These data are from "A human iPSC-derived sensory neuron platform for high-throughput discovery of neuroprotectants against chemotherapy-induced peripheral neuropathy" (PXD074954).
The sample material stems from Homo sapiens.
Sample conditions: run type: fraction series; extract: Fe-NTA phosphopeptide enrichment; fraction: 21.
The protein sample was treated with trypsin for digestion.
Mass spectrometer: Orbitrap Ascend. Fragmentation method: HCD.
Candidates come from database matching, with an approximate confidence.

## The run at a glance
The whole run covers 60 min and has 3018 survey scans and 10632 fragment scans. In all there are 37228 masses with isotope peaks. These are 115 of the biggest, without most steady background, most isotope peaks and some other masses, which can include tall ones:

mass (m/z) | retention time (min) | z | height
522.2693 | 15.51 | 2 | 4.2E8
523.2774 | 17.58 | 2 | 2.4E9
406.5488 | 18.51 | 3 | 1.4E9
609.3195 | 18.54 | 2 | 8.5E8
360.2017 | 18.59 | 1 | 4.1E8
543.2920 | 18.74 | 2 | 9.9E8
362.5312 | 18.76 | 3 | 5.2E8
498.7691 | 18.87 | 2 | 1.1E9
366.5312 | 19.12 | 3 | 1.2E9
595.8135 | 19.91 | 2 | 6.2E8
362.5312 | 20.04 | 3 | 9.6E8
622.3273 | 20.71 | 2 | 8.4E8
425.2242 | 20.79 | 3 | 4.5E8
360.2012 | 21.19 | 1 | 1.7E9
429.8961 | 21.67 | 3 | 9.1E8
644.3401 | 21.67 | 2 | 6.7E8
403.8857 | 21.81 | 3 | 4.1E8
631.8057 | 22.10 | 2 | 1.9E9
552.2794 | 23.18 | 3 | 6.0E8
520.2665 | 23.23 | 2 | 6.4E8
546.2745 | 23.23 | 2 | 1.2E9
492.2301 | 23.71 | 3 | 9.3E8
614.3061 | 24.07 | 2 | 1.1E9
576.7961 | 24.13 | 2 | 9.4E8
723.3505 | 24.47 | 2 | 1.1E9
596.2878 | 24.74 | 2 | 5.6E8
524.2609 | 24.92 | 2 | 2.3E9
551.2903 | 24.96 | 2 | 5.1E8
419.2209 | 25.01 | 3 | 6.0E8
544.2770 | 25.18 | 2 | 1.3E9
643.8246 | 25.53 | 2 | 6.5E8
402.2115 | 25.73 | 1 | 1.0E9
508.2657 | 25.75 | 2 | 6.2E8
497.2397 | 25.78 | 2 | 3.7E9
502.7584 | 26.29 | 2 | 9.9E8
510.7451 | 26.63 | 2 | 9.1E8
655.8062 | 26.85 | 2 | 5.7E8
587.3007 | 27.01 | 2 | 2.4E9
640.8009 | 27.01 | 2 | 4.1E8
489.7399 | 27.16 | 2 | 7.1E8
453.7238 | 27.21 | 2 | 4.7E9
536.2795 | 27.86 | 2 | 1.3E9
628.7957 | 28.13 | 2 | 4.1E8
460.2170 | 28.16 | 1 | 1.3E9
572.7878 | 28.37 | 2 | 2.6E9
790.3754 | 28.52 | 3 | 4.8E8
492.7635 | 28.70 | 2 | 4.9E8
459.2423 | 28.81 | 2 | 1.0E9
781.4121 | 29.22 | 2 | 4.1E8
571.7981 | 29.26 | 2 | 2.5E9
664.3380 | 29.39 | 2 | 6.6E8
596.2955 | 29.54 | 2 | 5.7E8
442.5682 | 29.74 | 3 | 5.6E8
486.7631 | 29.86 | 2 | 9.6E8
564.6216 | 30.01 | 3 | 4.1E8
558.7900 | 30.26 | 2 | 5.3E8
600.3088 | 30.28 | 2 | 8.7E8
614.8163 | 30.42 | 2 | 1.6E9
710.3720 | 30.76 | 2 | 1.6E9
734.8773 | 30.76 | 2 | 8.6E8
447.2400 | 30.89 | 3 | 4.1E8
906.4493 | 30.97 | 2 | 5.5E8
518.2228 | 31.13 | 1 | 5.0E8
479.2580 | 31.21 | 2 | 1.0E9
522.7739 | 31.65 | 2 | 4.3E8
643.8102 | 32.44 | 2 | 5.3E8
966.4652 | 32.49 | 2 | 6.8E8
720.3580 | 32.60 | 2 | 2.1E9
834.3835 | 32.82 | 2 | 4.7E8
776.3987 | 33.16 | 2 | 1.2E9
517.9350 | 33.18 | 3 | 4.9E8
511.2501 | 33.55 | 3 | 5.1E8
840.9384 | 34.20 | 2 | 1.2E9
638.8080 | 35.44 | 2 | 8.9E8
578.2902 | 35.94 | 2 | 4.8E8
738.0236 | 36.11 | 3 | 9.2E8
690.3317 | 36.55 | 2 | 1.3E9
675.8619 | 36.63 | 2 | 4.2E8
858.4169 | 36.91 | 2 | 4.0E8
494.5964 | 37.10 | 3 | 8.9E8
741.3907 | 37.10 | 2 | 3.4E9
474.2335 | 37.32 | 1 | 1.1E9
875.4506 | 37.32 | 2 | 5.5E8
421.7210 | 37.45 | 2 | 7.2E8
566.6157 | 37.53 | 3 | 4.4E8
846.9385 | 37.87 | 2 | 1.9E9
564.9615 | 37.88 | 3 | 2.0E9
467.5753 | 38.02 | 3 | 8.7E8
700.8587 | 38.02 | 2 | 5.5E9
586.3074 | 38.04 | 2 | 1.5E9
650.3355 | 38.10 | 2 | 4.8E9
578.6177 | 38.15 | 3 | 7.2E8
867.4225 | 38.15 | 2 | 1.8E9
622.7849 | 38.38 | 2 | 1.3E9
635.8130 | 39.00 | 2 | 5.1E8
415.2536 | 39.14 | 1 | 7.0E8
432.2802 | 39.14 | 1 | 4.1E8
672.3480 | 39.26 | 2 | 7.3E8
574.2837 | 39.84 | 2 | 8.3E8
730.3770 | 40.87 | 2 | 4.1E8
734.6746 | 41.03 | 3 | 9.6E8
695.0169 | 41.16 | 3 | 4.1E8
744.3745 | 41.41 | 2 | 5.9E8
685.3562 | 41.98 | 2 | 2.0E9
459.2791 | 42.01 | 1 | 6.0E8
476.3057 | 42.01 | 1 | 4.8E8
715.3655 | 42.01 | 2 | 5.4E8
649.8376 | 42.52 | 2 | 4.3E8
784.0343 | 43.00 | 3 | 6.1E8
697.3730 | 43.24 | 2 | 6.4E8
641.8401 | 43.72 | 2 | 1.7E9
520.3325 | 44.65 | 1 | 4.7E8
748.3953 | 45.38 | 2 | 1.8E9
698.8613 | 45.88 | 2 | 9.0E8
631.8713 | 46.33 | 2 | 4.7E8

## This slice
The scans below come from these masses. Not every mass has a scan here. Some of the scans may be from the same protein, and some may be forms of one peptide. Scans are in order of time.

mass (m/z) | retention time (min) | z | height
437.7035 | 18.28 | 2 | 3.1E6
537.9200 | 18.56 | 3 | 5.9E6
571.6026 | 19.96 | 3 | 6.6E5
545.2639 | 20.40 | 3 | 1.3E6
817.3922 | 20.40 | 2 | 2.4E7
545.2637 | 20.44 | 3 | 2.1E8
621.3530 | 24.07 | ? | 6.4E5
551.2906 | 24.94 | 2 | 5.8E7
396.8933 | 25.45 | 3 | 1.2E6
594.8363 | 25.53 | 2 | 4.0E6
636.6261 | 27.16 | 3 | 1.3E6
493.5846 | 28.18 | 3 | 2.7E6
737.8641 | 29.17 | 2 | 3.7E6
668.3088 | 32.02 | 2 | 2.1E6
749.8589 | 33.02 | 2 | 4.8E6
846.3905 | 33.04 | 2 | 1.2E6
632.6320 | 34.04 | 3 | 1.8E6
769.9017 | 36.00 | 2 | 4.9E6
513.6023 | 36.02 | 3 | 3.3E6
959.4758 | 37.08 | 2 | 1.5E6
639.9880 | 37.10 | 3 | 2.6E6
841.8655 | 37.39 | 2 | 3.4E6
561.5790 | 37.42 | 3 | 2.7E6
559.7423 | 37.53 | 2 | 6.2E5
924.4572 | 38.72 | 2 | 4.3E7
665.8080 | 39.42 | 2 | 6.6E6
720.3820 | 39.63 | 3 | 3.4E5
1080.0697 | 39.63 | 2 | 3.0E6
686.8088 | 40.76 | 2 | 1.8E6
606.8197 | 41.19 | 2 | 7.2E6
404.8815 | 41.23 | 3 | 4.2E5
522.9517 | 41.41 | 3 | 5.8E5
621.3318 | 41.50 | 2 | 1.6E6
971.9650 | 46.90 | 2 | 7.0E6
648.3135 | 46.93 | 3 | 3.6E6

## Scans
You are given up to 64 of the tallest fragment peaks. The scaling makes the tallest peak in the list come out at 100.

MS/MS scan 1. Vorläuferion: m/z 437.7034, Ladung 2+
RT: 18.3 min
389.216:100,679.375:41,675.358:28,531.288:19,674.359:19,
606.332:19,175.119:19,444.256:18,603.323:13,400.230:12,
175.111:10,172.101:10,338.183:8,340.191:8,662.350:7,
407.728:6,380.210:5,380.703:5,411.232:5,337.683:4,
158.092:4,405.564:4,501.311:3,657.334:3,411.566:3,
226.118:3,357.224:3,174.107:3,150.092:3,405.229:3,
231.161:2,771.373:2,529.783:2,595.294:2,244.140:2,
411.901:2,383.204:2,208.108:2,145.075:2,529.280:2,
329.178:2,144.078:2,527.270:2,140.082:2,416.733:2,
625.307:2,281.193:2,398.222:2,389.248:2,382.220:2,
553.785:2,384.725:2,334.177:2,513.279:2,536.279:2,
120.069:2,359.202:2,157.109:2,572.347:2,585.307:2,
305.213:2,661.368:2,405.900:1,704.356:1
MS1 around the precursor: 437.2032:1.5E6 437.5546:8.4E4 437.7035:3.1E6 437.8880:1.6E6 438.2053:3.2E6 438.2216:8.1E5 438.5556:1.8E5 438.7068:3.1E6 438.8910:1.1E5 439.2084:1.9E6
What each peak is: -
Rank 1: no peptide assigned

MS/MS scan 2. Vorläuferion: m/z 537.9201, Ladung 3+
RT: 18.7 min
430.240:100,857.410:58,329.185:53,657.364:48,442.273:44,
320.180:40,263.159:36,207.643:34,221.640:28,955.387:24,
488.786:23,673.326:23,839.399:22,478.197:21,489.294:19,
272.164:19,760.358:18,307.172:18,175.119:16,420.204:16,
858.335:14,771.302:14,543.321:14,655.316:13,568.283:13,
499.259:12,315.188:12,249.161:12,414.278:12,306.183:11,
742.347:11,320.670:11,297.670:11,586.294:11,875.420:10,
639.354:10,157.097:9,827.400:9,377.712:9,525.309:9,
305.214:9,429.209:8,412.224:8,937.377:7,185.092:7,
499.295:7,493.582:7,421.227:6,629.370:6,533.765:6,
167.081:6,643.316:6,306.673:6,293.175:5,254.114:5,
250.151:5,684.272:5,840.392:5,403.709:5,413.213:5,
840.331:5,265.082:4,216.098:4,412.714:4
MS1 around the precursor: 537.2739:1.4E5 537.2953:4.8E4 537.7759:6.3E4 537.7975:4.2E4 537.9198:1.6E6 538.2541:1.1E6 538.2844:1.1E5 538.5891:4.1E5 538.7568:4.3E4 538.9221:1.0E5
What each peak is: y1 175.119, y4 430.240, y6 684.272, y7 771.302, y8 858.335, y9 955.387, y9²⁺ 478.197, b1 442.273, b1²⁺ 221.640, b2 543.321, b2²⁺ 272.164, b3 657.364, b3²⁺ 329.185, b4²⁺ 377.712, b5²⁺ 421.227, y4-NH3 413.213, y5-H3PO4 499.259, y6-H3PO4 586.294, y7-H3PO4 673.326, y8-H3PO4 760.358, y8-H2O 840.331, y9-H3PO4 857.410, y9-H2O 937.377, y9-H3PO4²⁺ 429.209, b2-H2O 525.309, b2-H2O²⁺ 263.159, b3-H2O 639.354, b3-H2O²⁺ 320.180, b3-NH3²⁺ 320.670, b5-NH3²⁺ 412.714, a1 414.278, a3 629.370, internal PS-CO 157.097, internal PS-H2O 167.081, internal PS 185.092, internal TN 216.098, tag ion 305.214
Rank 1: (tmtpro)-HTNPSSSS(ph)PGTR
P(correct): 0.98
Source protein: Transforming growth factor-beta receptor-associated protein 1 (TGFBRAP1, Q8WUH2)

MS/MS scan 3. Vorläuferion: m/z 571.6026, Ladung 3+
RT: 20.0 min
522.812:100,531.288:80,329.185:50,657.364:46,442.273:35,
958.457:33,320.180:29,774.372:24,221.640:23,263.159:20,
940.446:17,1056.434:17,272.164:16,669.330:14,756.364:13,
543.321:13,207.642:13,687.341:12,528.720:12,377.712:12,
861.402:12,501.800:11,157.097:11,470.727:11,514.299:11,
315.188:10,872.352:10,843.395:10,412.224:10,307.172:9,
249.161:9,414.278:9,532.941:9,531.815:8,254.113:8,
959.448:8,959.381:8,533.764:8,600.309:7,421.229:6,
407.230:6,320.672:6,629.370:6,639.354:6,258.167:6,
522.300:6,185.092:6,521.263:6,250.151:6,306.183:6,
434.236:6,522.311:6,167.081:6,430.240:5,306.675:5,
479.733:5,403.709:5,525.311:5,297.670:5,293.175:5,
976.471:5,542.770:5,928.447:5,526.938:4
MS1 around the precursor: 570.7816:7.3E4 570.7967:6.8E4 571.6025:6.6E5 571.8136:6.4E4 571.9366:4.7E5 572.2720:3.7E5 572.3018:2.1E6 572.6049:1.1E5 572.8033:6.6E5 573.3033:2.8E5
Relative to scan 2, the neutral mass is about 101.05 Da heavier. The peaks in common include that scan's b1, b1²⁺, b2, b2²⁺, b3, b3²⁺, b4²⁺ and b5²⁺. Shifted by that mass, divided by the ion's charge: scan 2's y4 to 531.288 (y5 here), y7 to 872.352 (y8 here), y8 to 959.381 (y9 here), y9 to 1056.434 (y10 here), y9²⁺ to 528.720 (y10²⁺ here).
What each peak is: y4 434.236, y5 531.288, y8 872.352, y9 959.381, y10 1056.434, y10²⁺ 528.720, b1 442.273, b1²⁺ 221.640, b2 543.321, b2²⁺ 272.164, b3 657.364, b3²⁺ 329.185, b4²⁺ 377.712, b5²⁺ 421.229, y6-H3PO4 600.309, y7-H3PO4 687.341, y8-H3PO4 774.372, y9-H3PO4 861.402, y10-H3PO4 958.457, y10-H3PO4²⁺ 479.733, b2-H2O 525.311, b2-H2O²⁺ 263.159, b3-H2O 639.354, b3-H2O²⁺ 320.180, b3-NH3²⁺ 320.672, b5-H2O²⁺ 412.224, b8-H3PO4²⁺ 542.770, a1 414.278, a3 629.370, internal PS-CO 157.097, internal PS-H2O 167.081, internal PS 185.092
Rank 1: (tmtpro)-HTNPSSSS(ph)PGTRT
P(correct): 0.95
Not ruled out: (tmtpro)-HTNPSSS(ph)SPGTRT 0.05
Source protein: Transforming growth factor-beta receptor-associated protein 1 (TGFBRAP1, Q8WUH2)

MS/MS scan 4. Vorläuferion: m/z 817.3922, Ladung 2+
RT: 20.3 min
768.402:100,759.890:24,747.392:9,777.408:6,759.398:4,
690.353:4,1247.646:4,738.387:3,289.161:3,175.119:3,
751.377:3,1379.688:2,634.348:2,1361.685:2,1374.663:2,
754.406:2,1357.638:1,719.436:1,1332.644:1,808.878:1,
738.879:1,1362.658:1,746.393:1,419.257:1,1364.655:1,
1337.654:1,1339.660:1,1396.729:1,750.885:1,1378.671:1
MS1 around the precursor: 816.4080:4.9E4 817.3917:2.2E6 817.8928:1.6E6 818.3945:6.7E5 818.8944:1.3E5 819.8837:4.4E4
What each peak is: y1 175.119, y2 289.161, b1 419.257, b3 634.348, b8-H3PO4 1247.646, b9-H3PO4 1361.685, p-H3PO4²⁺ 768.402, p-NH3²⁺ 808.878
Rank 1: (tmtpro)-NSQPNRYT(ph)NR
P(correct): 0.85
Source protein: Cyclin-dependent kinase 9 (CDK9, P50750)

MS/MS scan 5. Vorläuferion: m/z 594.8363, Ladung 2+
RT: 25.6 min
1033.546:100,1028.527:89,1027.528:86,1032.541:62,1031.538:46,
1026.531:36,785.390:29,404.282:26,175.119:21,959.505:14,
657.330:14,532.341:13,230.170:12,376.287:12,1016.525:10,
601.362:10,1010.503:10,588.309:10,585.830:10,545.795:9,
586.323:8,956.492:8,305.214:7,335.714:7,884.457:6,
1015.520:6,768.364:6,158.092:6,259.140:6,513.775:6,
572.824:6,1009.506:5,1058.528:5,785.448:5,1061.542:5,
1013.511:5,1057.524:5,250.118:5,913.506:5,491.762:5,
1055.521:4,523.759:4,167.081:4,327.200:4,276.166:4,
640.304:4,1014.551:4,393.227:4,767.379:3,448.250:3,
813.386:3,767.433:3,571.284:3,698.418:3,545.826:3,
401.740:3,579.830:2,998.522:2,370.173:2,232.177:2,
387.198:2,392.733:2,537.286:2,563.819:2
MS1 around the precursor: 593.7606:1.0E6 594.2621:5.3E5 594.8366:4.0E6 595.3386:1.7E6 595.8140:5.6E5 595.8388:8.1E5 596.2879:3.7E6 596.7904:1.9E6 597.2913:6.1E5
What each peak is: y1 175.119, y2 276.166, y5 588.309, y6 657.330, y7 785.390, b1 404.282, b2 532.341, b3 601.362, b4 698.418, b5 785.448, b6 913.506, b7 1014.551, y1-NH3 158.092, y2-NH3 259.140, y3-NH3 387.198, y5-NH3 571.284, y6-NH3 640.304, y7-H2O 767.379, y7-NH3 768.364, b5-H2O 767.433, a1 376.287, p-H2O²⁺ 585.830, p-NH3²⁺ 586.323, tag ion 305.214
Rank 1: (tmtpro)-VQS(-h2o)PSQTR
P(correct): 0.90
Source protein: Nucleosome-remodeling factor subunit BPTF (BPTF, Q12830)

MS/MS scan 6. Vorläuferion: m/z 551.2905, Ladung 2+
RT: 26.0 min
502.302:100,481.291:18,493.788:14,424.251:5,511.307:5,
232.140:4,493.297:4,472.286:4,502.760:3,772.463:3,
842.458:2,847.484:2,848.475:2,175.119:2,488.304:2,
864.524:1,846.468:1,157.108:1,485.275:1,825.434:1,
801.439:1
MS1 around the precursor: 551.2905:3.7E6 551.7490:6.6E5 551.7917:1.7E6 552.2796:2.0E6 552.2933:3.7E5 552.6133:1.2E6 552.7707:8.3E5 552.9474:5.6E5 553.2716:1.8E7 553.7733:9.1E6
What each peak is: -
Rank 1: none found

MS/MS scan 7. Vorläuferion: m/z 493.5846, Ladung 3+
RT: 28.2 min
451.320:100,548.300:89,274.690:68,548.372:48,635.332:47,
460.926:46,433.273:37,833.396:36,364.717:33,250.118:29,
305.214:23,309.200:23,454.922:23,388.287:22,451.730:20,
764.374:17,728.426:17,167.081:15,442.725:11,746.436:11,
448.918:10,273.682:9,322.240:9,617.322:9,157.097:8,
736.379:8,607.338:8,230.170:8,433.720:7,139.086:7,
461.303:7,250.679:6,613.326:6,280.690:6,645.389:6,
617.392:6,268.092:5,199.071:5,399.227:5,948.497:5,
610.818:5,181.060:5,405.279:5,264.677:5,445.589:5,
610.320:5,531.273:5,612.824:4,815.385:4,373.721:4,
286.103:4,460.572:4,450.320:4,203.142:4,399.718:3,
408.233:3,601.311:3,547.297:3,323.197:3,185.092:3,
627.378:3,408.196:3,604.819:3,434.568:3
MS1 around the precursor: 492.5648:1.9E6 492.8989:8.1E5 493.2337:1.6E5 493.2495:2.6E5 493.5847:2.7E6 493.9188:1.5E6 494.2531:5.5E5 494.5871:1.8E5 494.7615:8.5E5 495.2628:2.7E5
What each peak is: y1 451.320, y2 548.372, y2²⁺ 274.690, b1 433.273, b2 548.300, b3 635.332, b4 764.374, y3-H3PO4 617.392, y3-H3PO4²⁺ 309.200, y4-H3PO4 746.436, y4-H3PO4²⁺ 373.721, y6-H3PO4 948.497, b2-NH3 531.273, b3-H2O 617.322, b5-H3PO4 833.396, a1 405.279, a3 607.338, a4 736.379, p-H3PO4³⁺ 460.926, tag ion 305.214
Rank 1: (tmtpro)-QDSES(ph)PK(tmtpro)
P(correct): 0.99
Source protein: Zinc finger protein 800 (ZNF800, Q2TB10)

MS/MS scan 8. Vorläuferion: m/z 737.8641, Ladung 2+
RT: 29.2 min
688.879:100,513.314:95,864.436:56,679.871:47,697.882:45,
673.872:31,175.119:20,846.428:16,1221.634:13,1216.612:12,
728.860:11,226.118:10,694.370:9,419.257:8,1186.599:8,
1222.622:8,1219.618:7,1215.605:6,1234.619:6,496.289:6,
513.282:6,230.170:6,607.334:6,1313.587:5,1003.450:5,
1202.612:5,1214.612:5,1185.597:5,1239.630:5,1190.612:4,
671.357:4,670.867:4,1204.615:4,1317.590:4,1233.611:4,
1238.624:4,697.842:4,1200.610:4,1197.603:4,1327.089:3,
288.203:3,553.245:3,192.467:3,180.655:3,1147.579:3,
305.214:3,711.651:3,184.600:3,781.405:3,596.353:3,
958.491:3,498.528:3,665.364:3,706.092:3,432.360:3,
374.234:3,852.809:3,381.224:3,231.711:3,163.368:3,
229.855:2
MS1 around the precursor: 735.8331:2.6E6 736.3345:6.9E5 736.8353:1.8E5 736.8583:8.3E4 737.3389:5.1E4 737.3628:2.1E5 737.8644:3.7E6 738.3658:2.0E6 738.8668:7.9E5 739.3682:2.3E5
What each peak is: y1 175.119, y2 288.203, y4 513.314, b1 419.257, b3 607.334, b4 694.370, b5 781.405, y4-NH3 496.289, y5-H3PO4 596.353, y9-H3PO4 958.491, b6-H3PO4 864.436, p-H3PO4²⁺ 688.879, p-H2O²⁺ 728.860, internal PQ 226.118, tag ion 305.214
Rank 1: (tmtpro)-NTSSST(ph)PQLR
P(correct): 0.98
Source protein: Transient receptor potential cation channel subfamily M member 7 (TRPM7, Q96QT4)

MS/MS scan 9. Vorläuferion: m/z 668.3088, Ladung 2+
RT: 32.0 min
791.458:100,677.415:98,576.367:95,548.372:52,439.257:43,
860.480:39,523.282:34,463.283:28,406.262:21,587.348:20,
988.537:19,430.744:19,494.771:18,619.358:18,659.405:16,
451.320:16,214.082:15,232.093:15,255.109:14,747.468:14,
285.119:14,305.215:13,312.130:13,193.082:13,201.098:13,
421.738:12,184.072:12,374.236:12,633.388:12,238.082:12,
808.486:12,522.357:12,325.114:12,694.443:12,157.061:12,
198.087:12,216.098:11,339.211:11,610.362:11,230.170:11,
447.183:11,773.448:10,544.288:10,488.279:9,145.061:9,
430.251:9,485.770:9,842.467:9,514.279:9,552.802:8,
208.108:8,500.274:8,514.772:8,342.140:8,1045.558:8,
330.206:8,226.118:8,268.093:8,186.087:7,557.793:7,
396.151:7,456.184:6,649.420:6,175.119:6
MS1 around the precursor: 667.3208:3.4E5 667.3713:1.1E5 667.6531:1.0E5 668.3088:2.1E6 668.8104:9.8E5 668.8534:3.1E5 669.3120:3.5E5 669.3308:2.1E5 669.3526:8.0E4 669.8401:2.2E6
What each peak is: y2 193.082, b1 406.262, b2 463.283, b3 576.367, b4 677.415, b5 791.458, y3-H2O 232.093, y5-H3PO4 447.183, b4-H2O 659.405, b5-H2O 773.448, b6-H3PO4 860.480, b7-H3PO4 988.537, b8-H3PO4 1045.558, a3 548.372, a4 649.420, internal GS 145.061, internal QG 186.087, internal TN-H2O 198.087, internal TN 216.098, tag ion 305.215
Rank 1: (tmtpro)-TGLTNS(ph)QGSS
P(correct): 0.99
Source protein: Inner nuclear membrane protein Man1 (LEMD3, Q9Y2U8)

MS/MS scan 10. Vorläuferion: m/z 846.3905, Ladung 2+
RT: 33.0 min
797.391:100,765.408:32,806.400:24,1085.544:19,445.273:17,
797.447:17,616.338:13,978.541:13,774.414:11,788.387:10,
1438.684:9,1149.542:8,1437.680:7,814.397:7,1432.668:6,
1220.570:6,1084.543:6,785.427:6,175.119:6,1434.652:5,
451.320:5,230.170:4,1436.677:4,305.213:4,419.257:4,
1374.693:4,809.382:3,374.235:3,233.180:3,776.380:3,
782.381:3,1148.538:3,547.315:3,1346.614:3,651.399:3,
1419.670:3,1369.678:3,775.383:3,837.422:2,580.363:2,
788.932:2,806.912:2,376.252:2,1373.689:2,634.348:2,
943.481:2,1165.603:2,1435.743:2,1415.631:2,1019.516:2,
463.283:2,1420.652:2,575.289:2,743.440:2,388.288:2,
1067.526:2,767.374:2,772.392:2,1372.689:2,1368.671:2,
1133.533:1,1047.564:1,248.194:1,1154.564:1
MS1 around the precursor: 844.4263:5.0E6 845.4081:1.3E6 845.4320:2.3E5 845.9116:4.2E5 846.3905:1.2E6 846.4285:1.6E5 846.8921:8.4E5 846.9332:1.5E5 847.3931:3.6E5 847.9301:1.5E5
What each peak is: y1 175.119, y5 575.289, y7 785.427, y10 1133.533, y11 1220.570, b5-H3PO4 809.382, b7-H3PO4 1019.516, tag ion 305.213
Rank 1: (tmtpro)-S(ph)SC(cam)STPLSQANR
P(correct): 0.90
Source protein: Eukaryotic translation initiation factor 4E transporter (EIF4ENIF1, Q9NRA8)

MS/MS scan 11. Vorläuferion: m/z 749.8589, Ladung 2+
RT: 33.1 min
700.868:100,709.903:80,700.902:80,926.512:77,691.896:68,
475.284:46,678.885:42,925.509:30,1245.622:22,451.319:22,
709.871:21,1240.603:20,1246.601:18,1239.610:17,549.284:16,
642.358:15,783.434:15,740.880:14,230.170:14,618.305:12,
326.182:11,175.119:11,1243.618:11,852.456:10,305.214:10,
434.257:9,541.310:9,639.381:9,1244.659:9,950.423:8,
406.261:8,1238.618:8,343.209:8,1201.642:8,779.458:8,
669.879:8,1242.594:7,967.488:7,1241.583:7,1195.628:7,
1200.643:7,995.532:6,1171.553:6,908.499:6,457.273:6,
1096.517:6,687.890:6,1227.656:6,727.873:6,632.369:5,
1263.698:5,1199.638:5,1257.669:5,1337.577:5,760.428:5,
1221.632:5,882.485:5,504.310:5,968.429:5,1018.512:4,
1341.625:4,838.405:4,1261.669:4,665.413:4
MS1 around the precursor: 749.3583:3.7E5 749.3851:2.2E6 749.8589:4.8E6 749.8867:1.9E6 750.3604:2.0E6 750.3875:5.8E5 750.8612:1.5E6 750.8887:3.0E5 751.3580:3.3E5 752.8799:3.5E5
What each peak is: y1 451.319, y3 639.381, y5 783.434, b1 434.257, b2 549.284, y6-H3PO4 852.456, y7-H3PO4 967.488, b3-H3PO4 618.305, a1 406.261, p-H3PO4²⁺ 700.868, tag ion 305.214
Rank 1: (tmtpro)-EDS(ph)GSGMK(tmtpro)
P(correct): 0.95
Source protein: Translation initiation factor eIF2B subunit delta (EIF2B4, Q9UI10)

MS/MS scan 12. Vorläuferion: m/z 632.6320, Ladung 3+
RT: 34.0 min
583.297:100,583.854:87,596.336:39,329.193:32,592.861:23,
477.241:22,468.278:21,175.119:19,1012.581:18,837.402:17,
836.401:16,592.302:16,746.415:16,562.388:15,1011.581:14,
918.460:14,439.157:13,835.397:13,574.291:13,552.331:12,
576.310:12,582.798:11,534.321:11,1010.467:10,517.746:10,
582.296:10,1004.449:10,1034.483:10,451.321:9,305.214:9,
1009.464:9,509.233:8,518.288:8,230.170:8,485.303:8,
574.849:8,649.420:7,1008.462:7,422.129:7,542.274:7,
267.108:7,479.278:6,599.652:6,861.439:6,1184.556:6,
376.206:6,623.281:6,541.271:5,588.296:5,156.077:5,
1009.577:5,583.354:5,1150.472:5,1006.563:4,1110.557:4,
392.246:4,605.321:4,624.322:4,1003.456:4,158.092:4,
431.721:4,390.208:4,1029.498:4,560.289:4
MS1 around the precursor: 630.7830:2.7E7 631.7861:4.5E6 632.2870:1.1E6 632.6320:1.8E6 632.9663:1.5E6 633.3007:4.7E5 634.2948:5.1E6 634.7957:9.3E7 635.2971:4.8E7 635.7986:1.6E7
What each peak is: y1 175.119, y3 390.208, y4 477.241, y5 576.310, y7 746.415, y8 861.439, y9 918.460, b1 468.278, b2 596.336, b7 1150.472, y1-NH3 158.092, y10-NH3 1029.498, tag ion 305.214
Rank 1: (tmtpro)-YQS(ph)SQGDIGVSQSR
P(correct): 0.50
Not ruled out: (tmtpro)-YQSS(ph)QGDIGVSQSR 0.45
Source protein: Protein TANC2 (TANC2, Q9HCD6)

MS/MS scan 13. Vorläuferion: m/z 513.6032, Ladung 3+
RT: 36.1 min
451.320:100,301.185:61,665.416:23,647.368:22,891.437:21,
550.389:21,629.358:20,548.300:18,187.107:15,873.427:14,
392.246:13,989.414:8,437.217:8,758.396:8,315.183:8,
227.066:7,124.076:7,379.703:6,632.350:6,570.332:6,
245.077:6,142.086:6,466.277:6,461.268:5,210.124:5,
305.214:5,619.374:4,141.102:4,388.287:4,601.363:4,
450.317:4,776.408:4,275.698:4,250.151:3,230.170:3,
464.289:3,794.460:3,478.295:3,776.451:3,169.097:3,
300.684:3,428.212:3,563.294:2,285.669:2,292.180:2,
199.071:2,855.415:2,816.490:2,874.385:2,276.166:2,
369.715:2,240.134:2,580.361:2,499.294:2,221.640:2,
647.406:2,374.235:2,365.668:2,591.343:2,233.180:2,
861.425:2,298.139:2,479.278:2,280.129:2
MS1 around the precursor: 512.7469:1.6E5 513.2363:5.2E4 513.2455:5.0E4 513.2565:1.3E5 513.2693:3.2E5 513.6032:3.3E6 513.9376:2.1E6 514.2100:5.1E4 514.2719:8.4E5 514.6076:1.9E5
What each peak is: y1 451.320, y2 550.389, y2²⁺ 275.698, y3 665.416, y4 794.460, b1 392.246, b2 479.278, b5 874.385, b6 989.414, y3-H2O 647.406, y4-H2O 776.451, b2-H2O 461.268, b3-H3PO4 548.300, b4-H3PO4 647.368, b5-H3PO4 776.408, b6-H3PO4 891.437, internal ED-H2O 227.066, internal ED 245.077, tag ion 305.214
Rank 1: (tmtpro)-SSS(ph)VEDVK(tmtpro)
P(correct): 0.95
Not ruled out: (tmtpro)-SS(ph)SVEDVK(tmtpro) 0.05
Source protein: Ankyrin repeat domain-containing protein 12 (ANKRD12, Q6UB98)

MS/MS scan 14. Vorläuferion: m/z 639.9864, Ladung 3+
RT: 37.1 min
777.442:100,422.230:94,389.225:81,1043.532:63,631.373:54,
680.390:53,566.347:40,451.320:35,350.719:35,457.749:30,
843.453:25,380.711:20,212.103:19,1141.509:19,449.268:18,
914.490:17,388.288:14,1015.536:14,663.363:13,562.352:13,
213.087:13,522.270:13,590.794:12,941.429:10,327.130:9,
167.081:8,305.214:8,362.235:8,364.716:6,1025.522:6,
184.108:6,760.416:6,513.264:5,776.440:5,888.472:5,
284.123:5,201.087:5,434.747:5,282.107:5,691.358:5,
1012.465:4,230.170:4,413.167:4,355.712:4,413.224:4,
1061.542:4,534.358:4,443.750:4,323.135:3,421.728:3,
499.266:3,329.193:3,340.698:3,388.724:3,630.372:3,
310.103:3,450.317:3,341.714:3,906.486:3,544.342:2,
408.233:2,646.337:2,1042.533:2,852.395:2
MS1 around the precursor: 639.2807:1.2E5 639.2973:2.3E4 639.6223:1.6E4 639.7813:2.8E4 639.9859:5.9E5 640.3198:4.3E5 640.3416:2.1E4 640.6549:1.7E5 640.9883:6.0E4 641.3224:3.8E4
What each peak is: y1 451.320, y2 566.347, y3 680.390, y3²⁺ 340.698, y4 777.442, y4²⁺ 389.225, y5 906.486, b1 362.235, b2 449.268, b3 562.352, b6 941.429, b7 1012.465, b8 1141.509, y3-NH3 663.363, y4-NH3 760.416, y4-NH3²⁺ 380.711, y5-H2O 888.472, b3-H2O 544.342, b4-H3PO4 631.373, b6-H3PO4 843.453, b7-H3PO4 914.490, b8-H3PO4 1043.532, a3 534.358, internal PN-CO 184.108, internal AE 201.087, internal PN 212.103, internal PD 213.087, internal PDA 284.123, internal PND 327.130, internal PDAE 413.167, tag ion 305.214
Rank 1: (tmtpro)-GSIS(ph)PDAEPNDK(tmtpro)
P(correct): 0.99
Source protein: FH1/FH2 domain-containing protein 3 (FHOD3, Q2V2M9)

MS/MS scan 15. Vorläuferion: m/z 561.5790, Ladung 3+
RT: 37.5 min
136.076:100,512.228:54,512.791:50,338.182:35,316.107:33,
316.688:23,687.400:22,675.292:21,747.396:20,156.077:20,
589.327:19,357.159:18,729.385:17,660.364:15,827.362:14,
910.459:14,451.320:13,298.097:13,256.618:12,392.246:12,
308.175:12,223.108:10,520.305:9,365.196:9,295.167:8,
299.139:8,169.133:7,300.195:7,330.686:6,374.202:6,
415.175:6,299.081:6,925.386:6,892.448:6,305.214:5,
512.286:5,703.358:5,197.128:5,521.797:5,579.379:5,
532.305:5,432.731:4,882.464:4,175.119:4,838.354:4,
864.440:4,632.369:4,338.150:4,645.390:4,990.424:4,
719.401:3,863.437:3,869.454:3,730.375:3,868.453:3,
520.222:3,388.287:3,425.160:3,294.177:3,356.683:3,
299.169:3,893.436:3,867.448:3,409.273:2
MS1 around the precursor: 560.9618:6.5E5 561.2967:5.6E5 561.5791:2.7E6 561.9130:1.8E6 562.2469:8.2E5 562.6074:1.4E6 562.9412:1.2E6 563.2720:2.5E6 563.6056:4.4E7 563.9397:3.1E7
What each peak is: y1 156.077, y2 316.107, y3 415.175, y4 512.228, y4²⁺ 256.618, y5 675.292, y5²⁺ 338.150, y6 838.354, y7 925.386, b1 392.246, b2 520.305, y2-H2O 298.097, b3-H3PO4 589.327, b4-H3PO4 660.364, b5-H3PO4 747.396, b5-H2O 827.362, b6-H3PO4 910.459, b6-H2O 990.424, internal PV-CO 169.133, internal PV 197.128, internal PVC(cam) 357.159, internal YPVC(cam) 520.222, imm. Y 136.076, tag ion 305.214
Rank 1: (tmtpro)-SQS(ph)ASYYPVC(cam)H
P(correct): 0.99
Source protein: Protein TANC2 (TANC2, Q9HCD6)

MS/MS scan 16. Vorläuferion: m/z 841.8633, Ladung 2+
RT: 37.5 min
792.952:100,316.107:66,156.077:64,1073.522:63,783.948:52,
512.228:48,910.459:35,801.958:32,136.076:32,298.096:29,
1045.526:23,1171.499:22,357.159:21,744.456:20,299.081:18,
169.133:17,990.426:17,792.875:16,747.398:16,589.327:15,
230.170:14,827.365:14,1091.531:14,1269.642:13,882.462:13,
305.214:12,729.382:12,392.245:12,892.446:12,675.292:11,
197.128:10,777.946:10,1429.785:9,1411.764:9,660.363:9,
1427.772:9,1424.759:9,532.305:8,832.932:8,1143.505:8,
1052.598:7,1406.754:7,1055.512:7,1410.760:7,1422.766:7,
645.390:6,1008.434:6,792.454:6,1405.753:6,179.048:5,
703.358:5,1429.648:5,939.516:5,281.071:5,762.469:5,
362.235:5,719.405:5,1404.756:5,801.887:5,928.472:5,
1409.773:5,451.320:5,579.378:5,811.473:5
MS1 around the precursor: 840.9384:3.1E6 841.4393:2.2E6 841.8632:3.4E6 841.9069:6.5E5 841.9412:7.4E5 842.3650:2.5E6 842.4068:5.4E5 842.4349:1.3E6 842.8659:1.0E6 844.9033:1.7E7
The same neutral mass as scan 15, at another charge and at about the same time. The peaks in common include scan 15's b1, y1, y2, y4 and y5.
What each peak is: y1 156.077, y2 316.107, y4 512.228, y5 675.292, b1 392.245, b6 1008.434, b7 1171.499, y2-H2O 298.096, b3-H3PO4 589.327, b4-H3PO4 660.363, b5-H3PO4 747.398, b5-H2O 827.365, b6-H3PO4 910.459, b6-H2O 990.426, b7-H3PO4 1073.522, b9-H3PO4 1269.642, a7 1143.505, p-H3PO4²⁺ 792.875, internal PV-CO 169.133, internal PV 197.128, internal PVC(cam) 357.159, imm. Y 136.076, tag ion 305.214
Rank 1: (tmtpro)-SQS(ph)ASYYPVC(cam)H
P(correct): 0.98
Source protein: Protein TANC2 (TANC2, Q9HCD6)

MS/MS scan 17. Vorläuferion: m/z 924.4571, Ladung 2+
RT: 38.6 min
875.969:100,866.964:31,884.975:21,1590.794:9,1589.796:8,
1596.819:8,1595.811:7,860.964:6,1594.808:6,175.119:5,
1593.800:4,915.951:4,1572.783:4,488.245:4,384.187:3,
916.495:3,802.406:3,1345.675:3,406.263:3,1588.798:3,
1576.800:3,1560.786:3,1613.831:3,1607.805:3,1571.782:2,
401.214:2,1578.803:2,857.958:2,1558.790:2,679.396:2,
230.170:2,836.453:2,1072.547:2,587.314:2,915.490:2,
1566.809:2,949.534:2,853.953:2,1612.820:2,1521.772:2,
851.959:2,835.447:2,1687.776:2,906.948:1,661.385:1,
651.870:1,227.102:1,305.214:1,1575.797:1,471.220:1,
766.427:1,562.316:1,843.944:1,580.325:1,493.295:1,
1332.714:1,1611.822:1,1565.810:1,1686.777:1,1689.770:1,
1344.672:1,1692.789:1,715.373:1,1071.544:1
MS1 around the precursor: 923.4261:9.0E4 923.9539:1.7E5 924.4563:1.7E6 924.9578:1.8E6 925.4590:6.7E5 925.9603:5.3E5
What each peak is: y1 175.119, y3 401.214, y4 488.245, y5 587.314, y6 715.373, y7 802.406, y8 915.490, b1 406.263, b2 493.295, b3 580.325, b4 679.396, b5 766.427, y3-NH3 384.187, y4-NH3 471.220, y10-H3PO4 1071.544, y13-H3PO4 1344.672, b3-H2O 562.316, b4-H2O 661.385, b6-H3PO4 835.447, p-NH3²⁺ 915.951, tag ion 305.214
Rank 1: (tmtpro)-TSSVSS(ph)ISQVSPER
P(correct): 0.85
Source protein: Phosphatidylinositol 4-kinase alpha (PI4KA, P42356)

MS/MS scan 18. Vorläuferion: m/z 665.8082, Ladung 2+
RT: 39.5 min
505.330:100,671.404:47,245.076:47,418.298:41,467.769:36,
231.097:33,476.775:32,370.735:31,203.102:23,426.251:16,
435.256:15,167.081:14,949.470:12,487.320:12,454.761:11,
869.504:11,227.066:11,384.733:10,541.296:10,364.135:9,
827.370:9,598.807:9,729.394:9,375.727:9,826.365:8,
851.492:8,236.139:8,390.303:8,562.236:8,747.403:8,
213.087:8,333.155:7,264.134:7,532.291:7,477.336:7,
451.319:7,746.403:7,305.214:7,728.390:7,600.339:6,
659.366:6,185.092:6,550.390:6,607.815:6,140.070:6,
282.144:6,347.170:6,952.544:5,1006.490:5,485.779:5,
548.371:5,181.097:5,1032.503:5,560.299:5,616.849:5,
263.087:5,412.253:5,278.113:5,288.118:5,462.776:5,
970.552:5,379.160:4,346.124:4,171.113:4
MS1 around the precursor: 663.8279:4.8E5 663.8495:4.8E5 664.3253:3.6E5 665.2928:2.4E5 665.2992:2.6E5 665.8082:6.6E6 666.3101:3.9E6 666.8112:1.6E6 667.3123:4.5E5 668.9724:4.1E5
What each peak is: y2 263.087, y3 364.135, y5 562.236, b1 418.298, b2 505.330, y2-H2O 245.076, y3-H2O 346.124, b2-H2O 487.320, b4-H3PO4 671.404, b6-H3PO4 869.504, b6-H2O 949.470, b7-H3PO4 970.552, a1 390.303, a2 477.336, tag ion 305.214
Rank 1: (tmtpro)-LSPS(ph)PTTED
P(correct): 0.99
Source protein: Metastasis-associated protein MTA3 (MTA3, Q9BTC8)

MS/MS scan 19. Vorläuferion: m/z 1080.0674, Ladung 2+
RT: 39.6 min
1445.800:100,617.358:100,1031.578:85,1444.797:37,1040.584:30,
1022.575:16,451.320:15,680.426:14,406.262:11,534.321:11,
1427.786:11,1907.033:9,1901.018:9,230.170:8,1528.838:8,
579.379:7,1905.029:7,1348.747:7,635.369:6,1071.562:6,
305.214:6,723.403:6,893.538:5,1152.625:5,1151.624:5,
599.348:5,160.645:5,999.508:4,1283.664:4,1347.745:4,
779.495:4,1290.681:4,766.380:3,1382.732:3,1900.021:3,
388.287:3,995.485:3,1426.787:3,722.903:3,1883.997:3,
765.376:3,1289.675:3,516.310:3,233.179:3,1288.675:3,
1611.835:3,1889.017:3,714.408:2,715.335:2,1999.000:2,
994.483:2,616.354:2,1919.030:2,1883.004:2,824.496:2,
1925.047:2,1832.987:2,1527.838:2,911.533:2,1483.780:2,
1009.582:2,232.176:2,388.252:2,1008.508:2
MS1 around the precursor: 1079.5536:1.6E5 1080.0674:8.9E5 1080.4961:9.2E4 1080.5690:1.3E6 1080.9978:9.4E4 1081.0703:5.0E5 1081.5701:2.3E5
What each peak is: y1 451.320, y2 579.379, y3 680.426, y4 779.495, y5 893.538, y6 1022.575, y7 1151.624, y9 1347.745, y10 1444.797, y10²⁺ 722.903, b1 406.262, b2 534.321, b3 715.335, b6 1008.508, y10-H2O 1426.787, y11-H3PO4 1527.838, b2-H2O 516.310, b3-H3PO4 617.358, b4-H3PO4 714.408, p-NH3²⁺ 1071.562, tag ion 305.214, y7 isotope 1152.625
Rank 1: (tmtpro)-TQT(ph)PPVEENVTQK(tmtpro)
P(correct): 0.99
Source protein: tRNA N(3)-cytidine methyltransferase METTL2B (METTL2B, Q6P1Q9)

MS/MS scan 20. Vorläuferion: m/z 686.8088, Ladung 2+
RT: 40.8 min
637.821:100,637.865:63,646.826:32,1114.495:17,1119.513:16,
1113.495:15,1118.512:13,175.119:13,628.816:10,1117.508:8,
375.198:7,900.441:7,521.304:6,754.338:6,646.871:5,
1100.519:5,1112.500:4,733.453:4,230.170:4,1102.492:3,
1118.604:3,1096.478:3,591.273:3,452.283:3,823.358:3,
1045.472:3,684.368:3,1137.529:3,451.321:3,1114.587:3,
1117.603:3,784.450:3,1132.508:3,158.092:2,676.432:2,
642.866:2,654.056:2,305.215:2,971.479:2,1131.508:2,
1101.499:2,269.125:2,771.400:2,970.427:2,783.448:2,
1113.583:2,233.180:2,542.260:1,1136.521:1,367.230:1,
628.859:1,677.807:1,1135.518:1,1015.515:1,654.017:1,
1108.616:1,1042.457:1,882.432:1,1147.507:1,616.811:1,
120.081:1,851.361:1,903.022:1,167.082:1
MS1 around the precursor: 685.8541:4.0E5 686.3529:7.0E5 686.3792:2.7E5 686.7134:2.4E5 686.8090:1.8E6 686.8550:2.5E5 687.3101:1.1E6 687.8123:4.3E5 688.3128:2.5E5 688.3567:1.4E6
What each peak is: y1 175.119, y3 375.198, y5 591.273, y6 754.338, b1 452.283, y1-NH3 158.092, y7-H3PO4 823.358, b2-H3PO4 521.304, b3-H3PO4 684.368, b4-H3PO4 771.400, b4-H2O 851.361, b5-H3PO4 900.441, b6-H3PO4 971.479, b7-H3PO4 1100.519, p-H3PO4²⁺ 637.821, p-H2O²⁺ 677.807, imm. F 120.081, tag ion 305.215
Rank 1: (tmtpro)-FS(ph)YSEAER
P(correct): 0.99
Source protein: Long-chain fatty acid transport protein 3 (SLC27A3, Q5K4L6)

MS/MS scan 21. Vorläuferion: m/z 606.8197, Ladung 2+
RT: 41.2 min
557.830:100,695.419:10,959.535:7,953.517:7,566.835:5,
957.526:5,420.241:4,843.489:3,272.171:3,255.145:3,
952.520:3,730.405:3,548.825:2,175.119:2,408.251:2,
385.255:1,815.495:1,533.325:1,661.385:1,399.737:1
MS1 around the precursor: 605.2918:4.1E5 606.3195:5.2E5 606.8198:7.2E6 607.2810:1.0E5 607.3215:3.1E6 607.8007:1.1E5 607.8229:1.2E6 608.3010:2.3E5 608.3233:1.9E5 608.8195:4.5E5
What each peak is: y1 175.119, y2 272.171, y3 385.255, b1 420.241, b2 533.325, b3 661.385, y2-NH3 255.145, y6-H3PO4 695.419, b4-H3PO4 730.405, b5-H3PO4 843.489, p-H3PO4²⁺ 557.830
Rank 1: (tmtpro)-DIQS(ph)LPR
P(correct): 0.99
Source protein: EH domain-containing protein 3 (EHD3, Q9NZN3) (or a close relative)

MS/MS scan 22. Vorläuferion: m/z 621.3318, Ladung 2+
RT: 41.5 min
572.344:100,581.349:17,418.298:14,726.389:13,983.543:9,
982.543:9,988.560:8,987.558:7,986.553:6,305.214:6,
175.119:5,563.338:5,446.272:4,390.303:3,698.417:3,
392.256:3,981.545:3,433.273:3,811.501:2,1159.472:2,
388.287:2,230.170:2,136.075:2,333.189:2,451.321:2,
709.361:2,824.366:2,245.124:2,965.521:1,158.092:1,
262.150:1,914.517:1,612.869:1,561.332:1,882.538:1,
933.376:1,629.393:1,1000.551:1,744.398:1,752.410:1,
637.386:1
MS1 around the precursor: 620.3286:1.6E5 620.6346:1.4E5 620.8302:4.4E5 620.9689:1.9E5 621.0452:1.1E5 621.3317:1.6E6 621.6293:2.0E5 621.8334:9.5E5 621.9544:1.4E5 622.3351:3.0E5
What each peak is: y1 175.119, y2 262.150, y3 333.189, y4 446.272, y7 824.366, b1 418.298, b3 629.393, y1-NH3 158.092, y2-NH3 245.124, y7-H3PO4 726.389, b4-H3PO4 698.417, b5-H3PO4 811.501, b6-H3PO4 882.538, a1 390.303, p-H3PO4²⁺ 572.344, tag ion 305.214
Rank 1: (tmtpro)-LPNS(ph)IASR
P(correct): 0.99
Source protein: Tetratricopeptide repeat protein 7A (TTC7A, Q9ULT0)

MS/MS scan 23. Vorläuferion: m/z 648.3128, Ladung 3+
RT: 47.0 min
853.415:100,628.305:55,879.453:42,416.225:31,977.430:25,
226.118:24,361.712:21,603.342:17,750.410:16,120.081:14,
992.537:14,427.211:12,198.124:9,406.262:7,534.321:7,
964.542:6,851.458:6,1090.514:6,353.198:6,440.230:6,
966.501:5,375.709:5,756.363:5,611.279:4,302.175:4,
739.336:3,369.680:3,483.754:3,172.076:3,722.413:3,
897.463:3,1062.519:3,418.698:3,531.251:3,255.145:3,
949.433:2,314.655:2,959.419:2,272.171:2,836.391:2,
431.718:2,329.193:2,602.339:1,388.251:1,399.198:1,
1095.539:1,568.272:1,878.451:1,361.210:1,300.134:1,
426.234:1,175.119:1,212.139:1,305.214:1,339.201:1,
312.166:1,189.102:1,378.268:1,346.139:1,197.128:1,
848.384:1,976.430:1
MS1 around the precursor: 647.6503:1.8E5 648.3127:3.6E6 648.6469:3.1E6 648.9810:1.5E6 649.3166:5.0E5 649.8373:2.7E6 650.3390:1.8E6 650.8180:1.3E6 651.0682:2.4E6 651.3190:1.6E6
What each peak is: y1 175.119, y2 272.171, y3 329.193, y4 416.225, y5 531.251, y6 628.305, y6²⁺ 314.655, y7 756.363, y8 853.415, y8²⁺ 427.211, y9 966.501, y9²⁺ 483.754, y10 1095.539, b1 406.262, b2 534.321, b4 848.384, b5 977.430, b6 1090.514, y2-NH3 255.145, y3-NH3 312.166, y4-NH3 399.198, y6-NH3 611.279, y7-NH3 739.336, y7-H2O²⁺ 369.680, y8-NH3 836.391, y8-NH3²⁺ 418.698, b3-H3PO4 603.342, b4-H3PO4 750.410, b5-H3PO4 879.453, b5-H2O 959.419, b6-H3PO4 992.537, a1 378.268, a5 949.433, a6 1062.519, internal PQ-CO 198.124, internal PQ 226.118, internal IPQ 339.201, imm. F 120.081, tag ion 305.214
Rank 1: (tmtpro)-TQS(ph)FEIPQPDSGPR
P(correct): 0.99
Source protein: Pleckstrin homology domain-containing family G member 4B (PLEKHG4B, Q96PX9)

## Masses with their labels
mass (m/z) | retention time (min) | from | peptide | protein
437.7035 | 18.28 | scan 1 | unknown | -
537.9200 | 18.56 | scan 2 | (tmtpro)-HTNPSSSS(ph)PGTR | TGFBRAP1
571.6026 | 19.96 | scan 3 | (tmtpro)-HTNPSSSS(ph)PGTRT (site uncertain) | TGFBRAP1
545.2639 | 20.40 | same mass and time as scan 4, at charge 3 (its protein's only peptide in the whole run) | (tmtpro)-NSQPNRYT(ph)NR | CDK9 (rests on one peptide)
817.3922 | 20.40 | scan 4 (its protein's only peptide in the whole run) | (tmtpro)-NSQPNRYT(ph)NR | CDK9 (rests on one peptide)
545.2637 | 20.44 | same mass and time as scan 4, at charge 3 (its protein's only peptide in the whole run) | (tmtpro)-NSQPNRYT(ph)NR | CDK9 (rests on one peptide)
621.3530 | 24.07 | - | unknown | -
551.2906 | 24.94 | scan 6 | unknown | -
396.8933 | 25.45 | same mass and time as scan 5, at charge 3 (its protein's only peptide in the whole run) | (tmtpro)-VQS(-h2o)PSQTR | BPTF (rests on one peptide)
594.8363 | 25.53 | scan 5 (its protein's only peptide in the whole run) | (tmtpro)-VQS(-h2o)PSQTR | BPTF (rests on one peptide)
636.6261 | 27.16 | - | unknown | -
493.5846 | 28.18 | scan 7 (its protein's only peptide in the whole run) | (tmtpro)-QDSES(ph)PK(tmtpro) | ZNF800 (rests on one peptide)
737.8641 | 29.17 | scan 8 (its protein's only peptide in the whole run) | (tmtpro)-NTSSST(ph)PQLR | TRPM7 (rests on one peptide)
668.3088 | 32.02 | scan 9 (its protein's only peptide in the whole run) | (tmtpro)-TGLTNS(ph)QGSS | LEMD3 (rests on one peptide)
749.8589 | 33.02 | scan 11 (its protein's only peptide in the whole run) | (tmtpro)-EDS(ph)GSGMK(tmtpro) | EIF2B4 (rests on one peptide)
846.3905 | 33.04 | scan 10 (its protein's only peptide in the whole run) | (tmtpro)-S(ph)SC(cam)STPLSQANR | EIF4ENIF1 (rests on one peptide)
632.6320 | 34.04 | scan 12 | (tmtpro)-YQS(ph)SQGDIGVSQSR (site uncertain) | TANC2
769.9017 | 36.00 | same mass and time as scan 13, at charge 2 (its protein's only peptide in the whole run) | (tmtpro)-SSS(ph)VEDVK(tmtpro) (site uncertain) | ANKRD12 (rests on one peptide)
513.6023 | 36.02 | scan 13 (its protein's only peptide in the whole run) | (tmtpro)-SSS(ph)VEDVK(tmtpro) (site uncertain) | ANKRD12 (rests on one peptide)
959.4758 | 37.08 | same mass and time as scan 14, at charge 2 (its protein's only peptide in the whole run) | (tmtpro)-GSIS(ph)PDAEPNDK(tmtpro) | FHOD3 (rests on one peptide)
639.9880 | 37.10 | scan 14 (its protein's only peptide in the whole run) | (tmtpro)-GSIS(ph)PDAEPNDK(tmtpro) | FHOD3 (rests on one peptide)
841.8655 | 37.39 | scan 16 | (tmtpro)-SQS(ph)ASYYPVC(cam)H | TANC2
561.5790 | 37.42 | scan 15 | (tmtpro)-SQS(ph)ASYYPVC(cam)H | TANC2
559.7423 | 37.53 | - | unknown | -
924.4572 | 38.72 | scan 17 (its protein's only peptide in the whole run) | (tmtpro)-TSSVSS(ph)ISQVSPER | PI4KA (rests on one peptide)
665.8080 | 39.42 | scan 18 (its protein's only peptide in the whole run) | (tmtpro)-LSPS(ph)PTTED | MTA3 (rests on one peptide)
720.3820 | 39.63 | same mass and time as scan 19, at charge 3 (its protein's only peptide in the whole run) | (tmtpro)-TQT(ph)PPVEENVTQK(tmtpro) | METTL2B (rests on one peptide)
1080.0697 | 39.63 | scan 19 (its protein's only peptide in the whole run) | (tmtpro)-TQT(ph)PPVEENVTQK(tmtpro) | METTL2B (rests on one peptide)
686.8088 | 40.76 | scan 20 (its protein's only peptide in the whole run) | (tmtpro)-FS(ph)YSEAER | SLC27A3 (rests on one peptide)
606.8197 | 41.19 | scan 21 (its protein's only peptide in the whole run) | (tmtpro)-DIQS(ph)LPR | EHD3 (or a close relative) (rests on one peptide)
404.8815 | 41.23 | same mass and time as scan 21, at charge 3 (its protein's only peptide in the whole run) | (tmtpro)-DIQS(ph)LPR | EHD3 (or a close relative) (rests on one peptide)
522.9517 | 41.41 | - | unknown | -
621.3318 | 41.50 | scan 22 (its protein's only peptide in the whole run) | (tmtpro)-LPNS(ph)IASR | TTC7A (rests on one peptide)
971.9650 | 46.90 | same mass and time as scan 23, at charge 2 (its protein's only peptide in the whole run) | (tmtpro)-TQS(ph)FEIPQPDSGPR | PLEKHG4B (rests on one peptide)
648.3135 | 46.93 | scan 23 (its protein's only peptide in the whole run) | (tmtpro)-TQS(ph)FEIPQPDSGPR | PLEKHG4B (rests on one peptide)

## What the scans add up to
- Scans 2 and 3: 2 peptides of Transforming growth factor-beta receptor-associated protein 1 (TGFBRAP1, Q8WUH2). These scans cover residues 848-860 of its 860 residues.
- Scans 12, 15 and 16: 2 peptides of Protein TANC2 (TANC2, Q9HCD6). These scans cover residues 1644-1657 and 1720-1730 of its 1990 residues.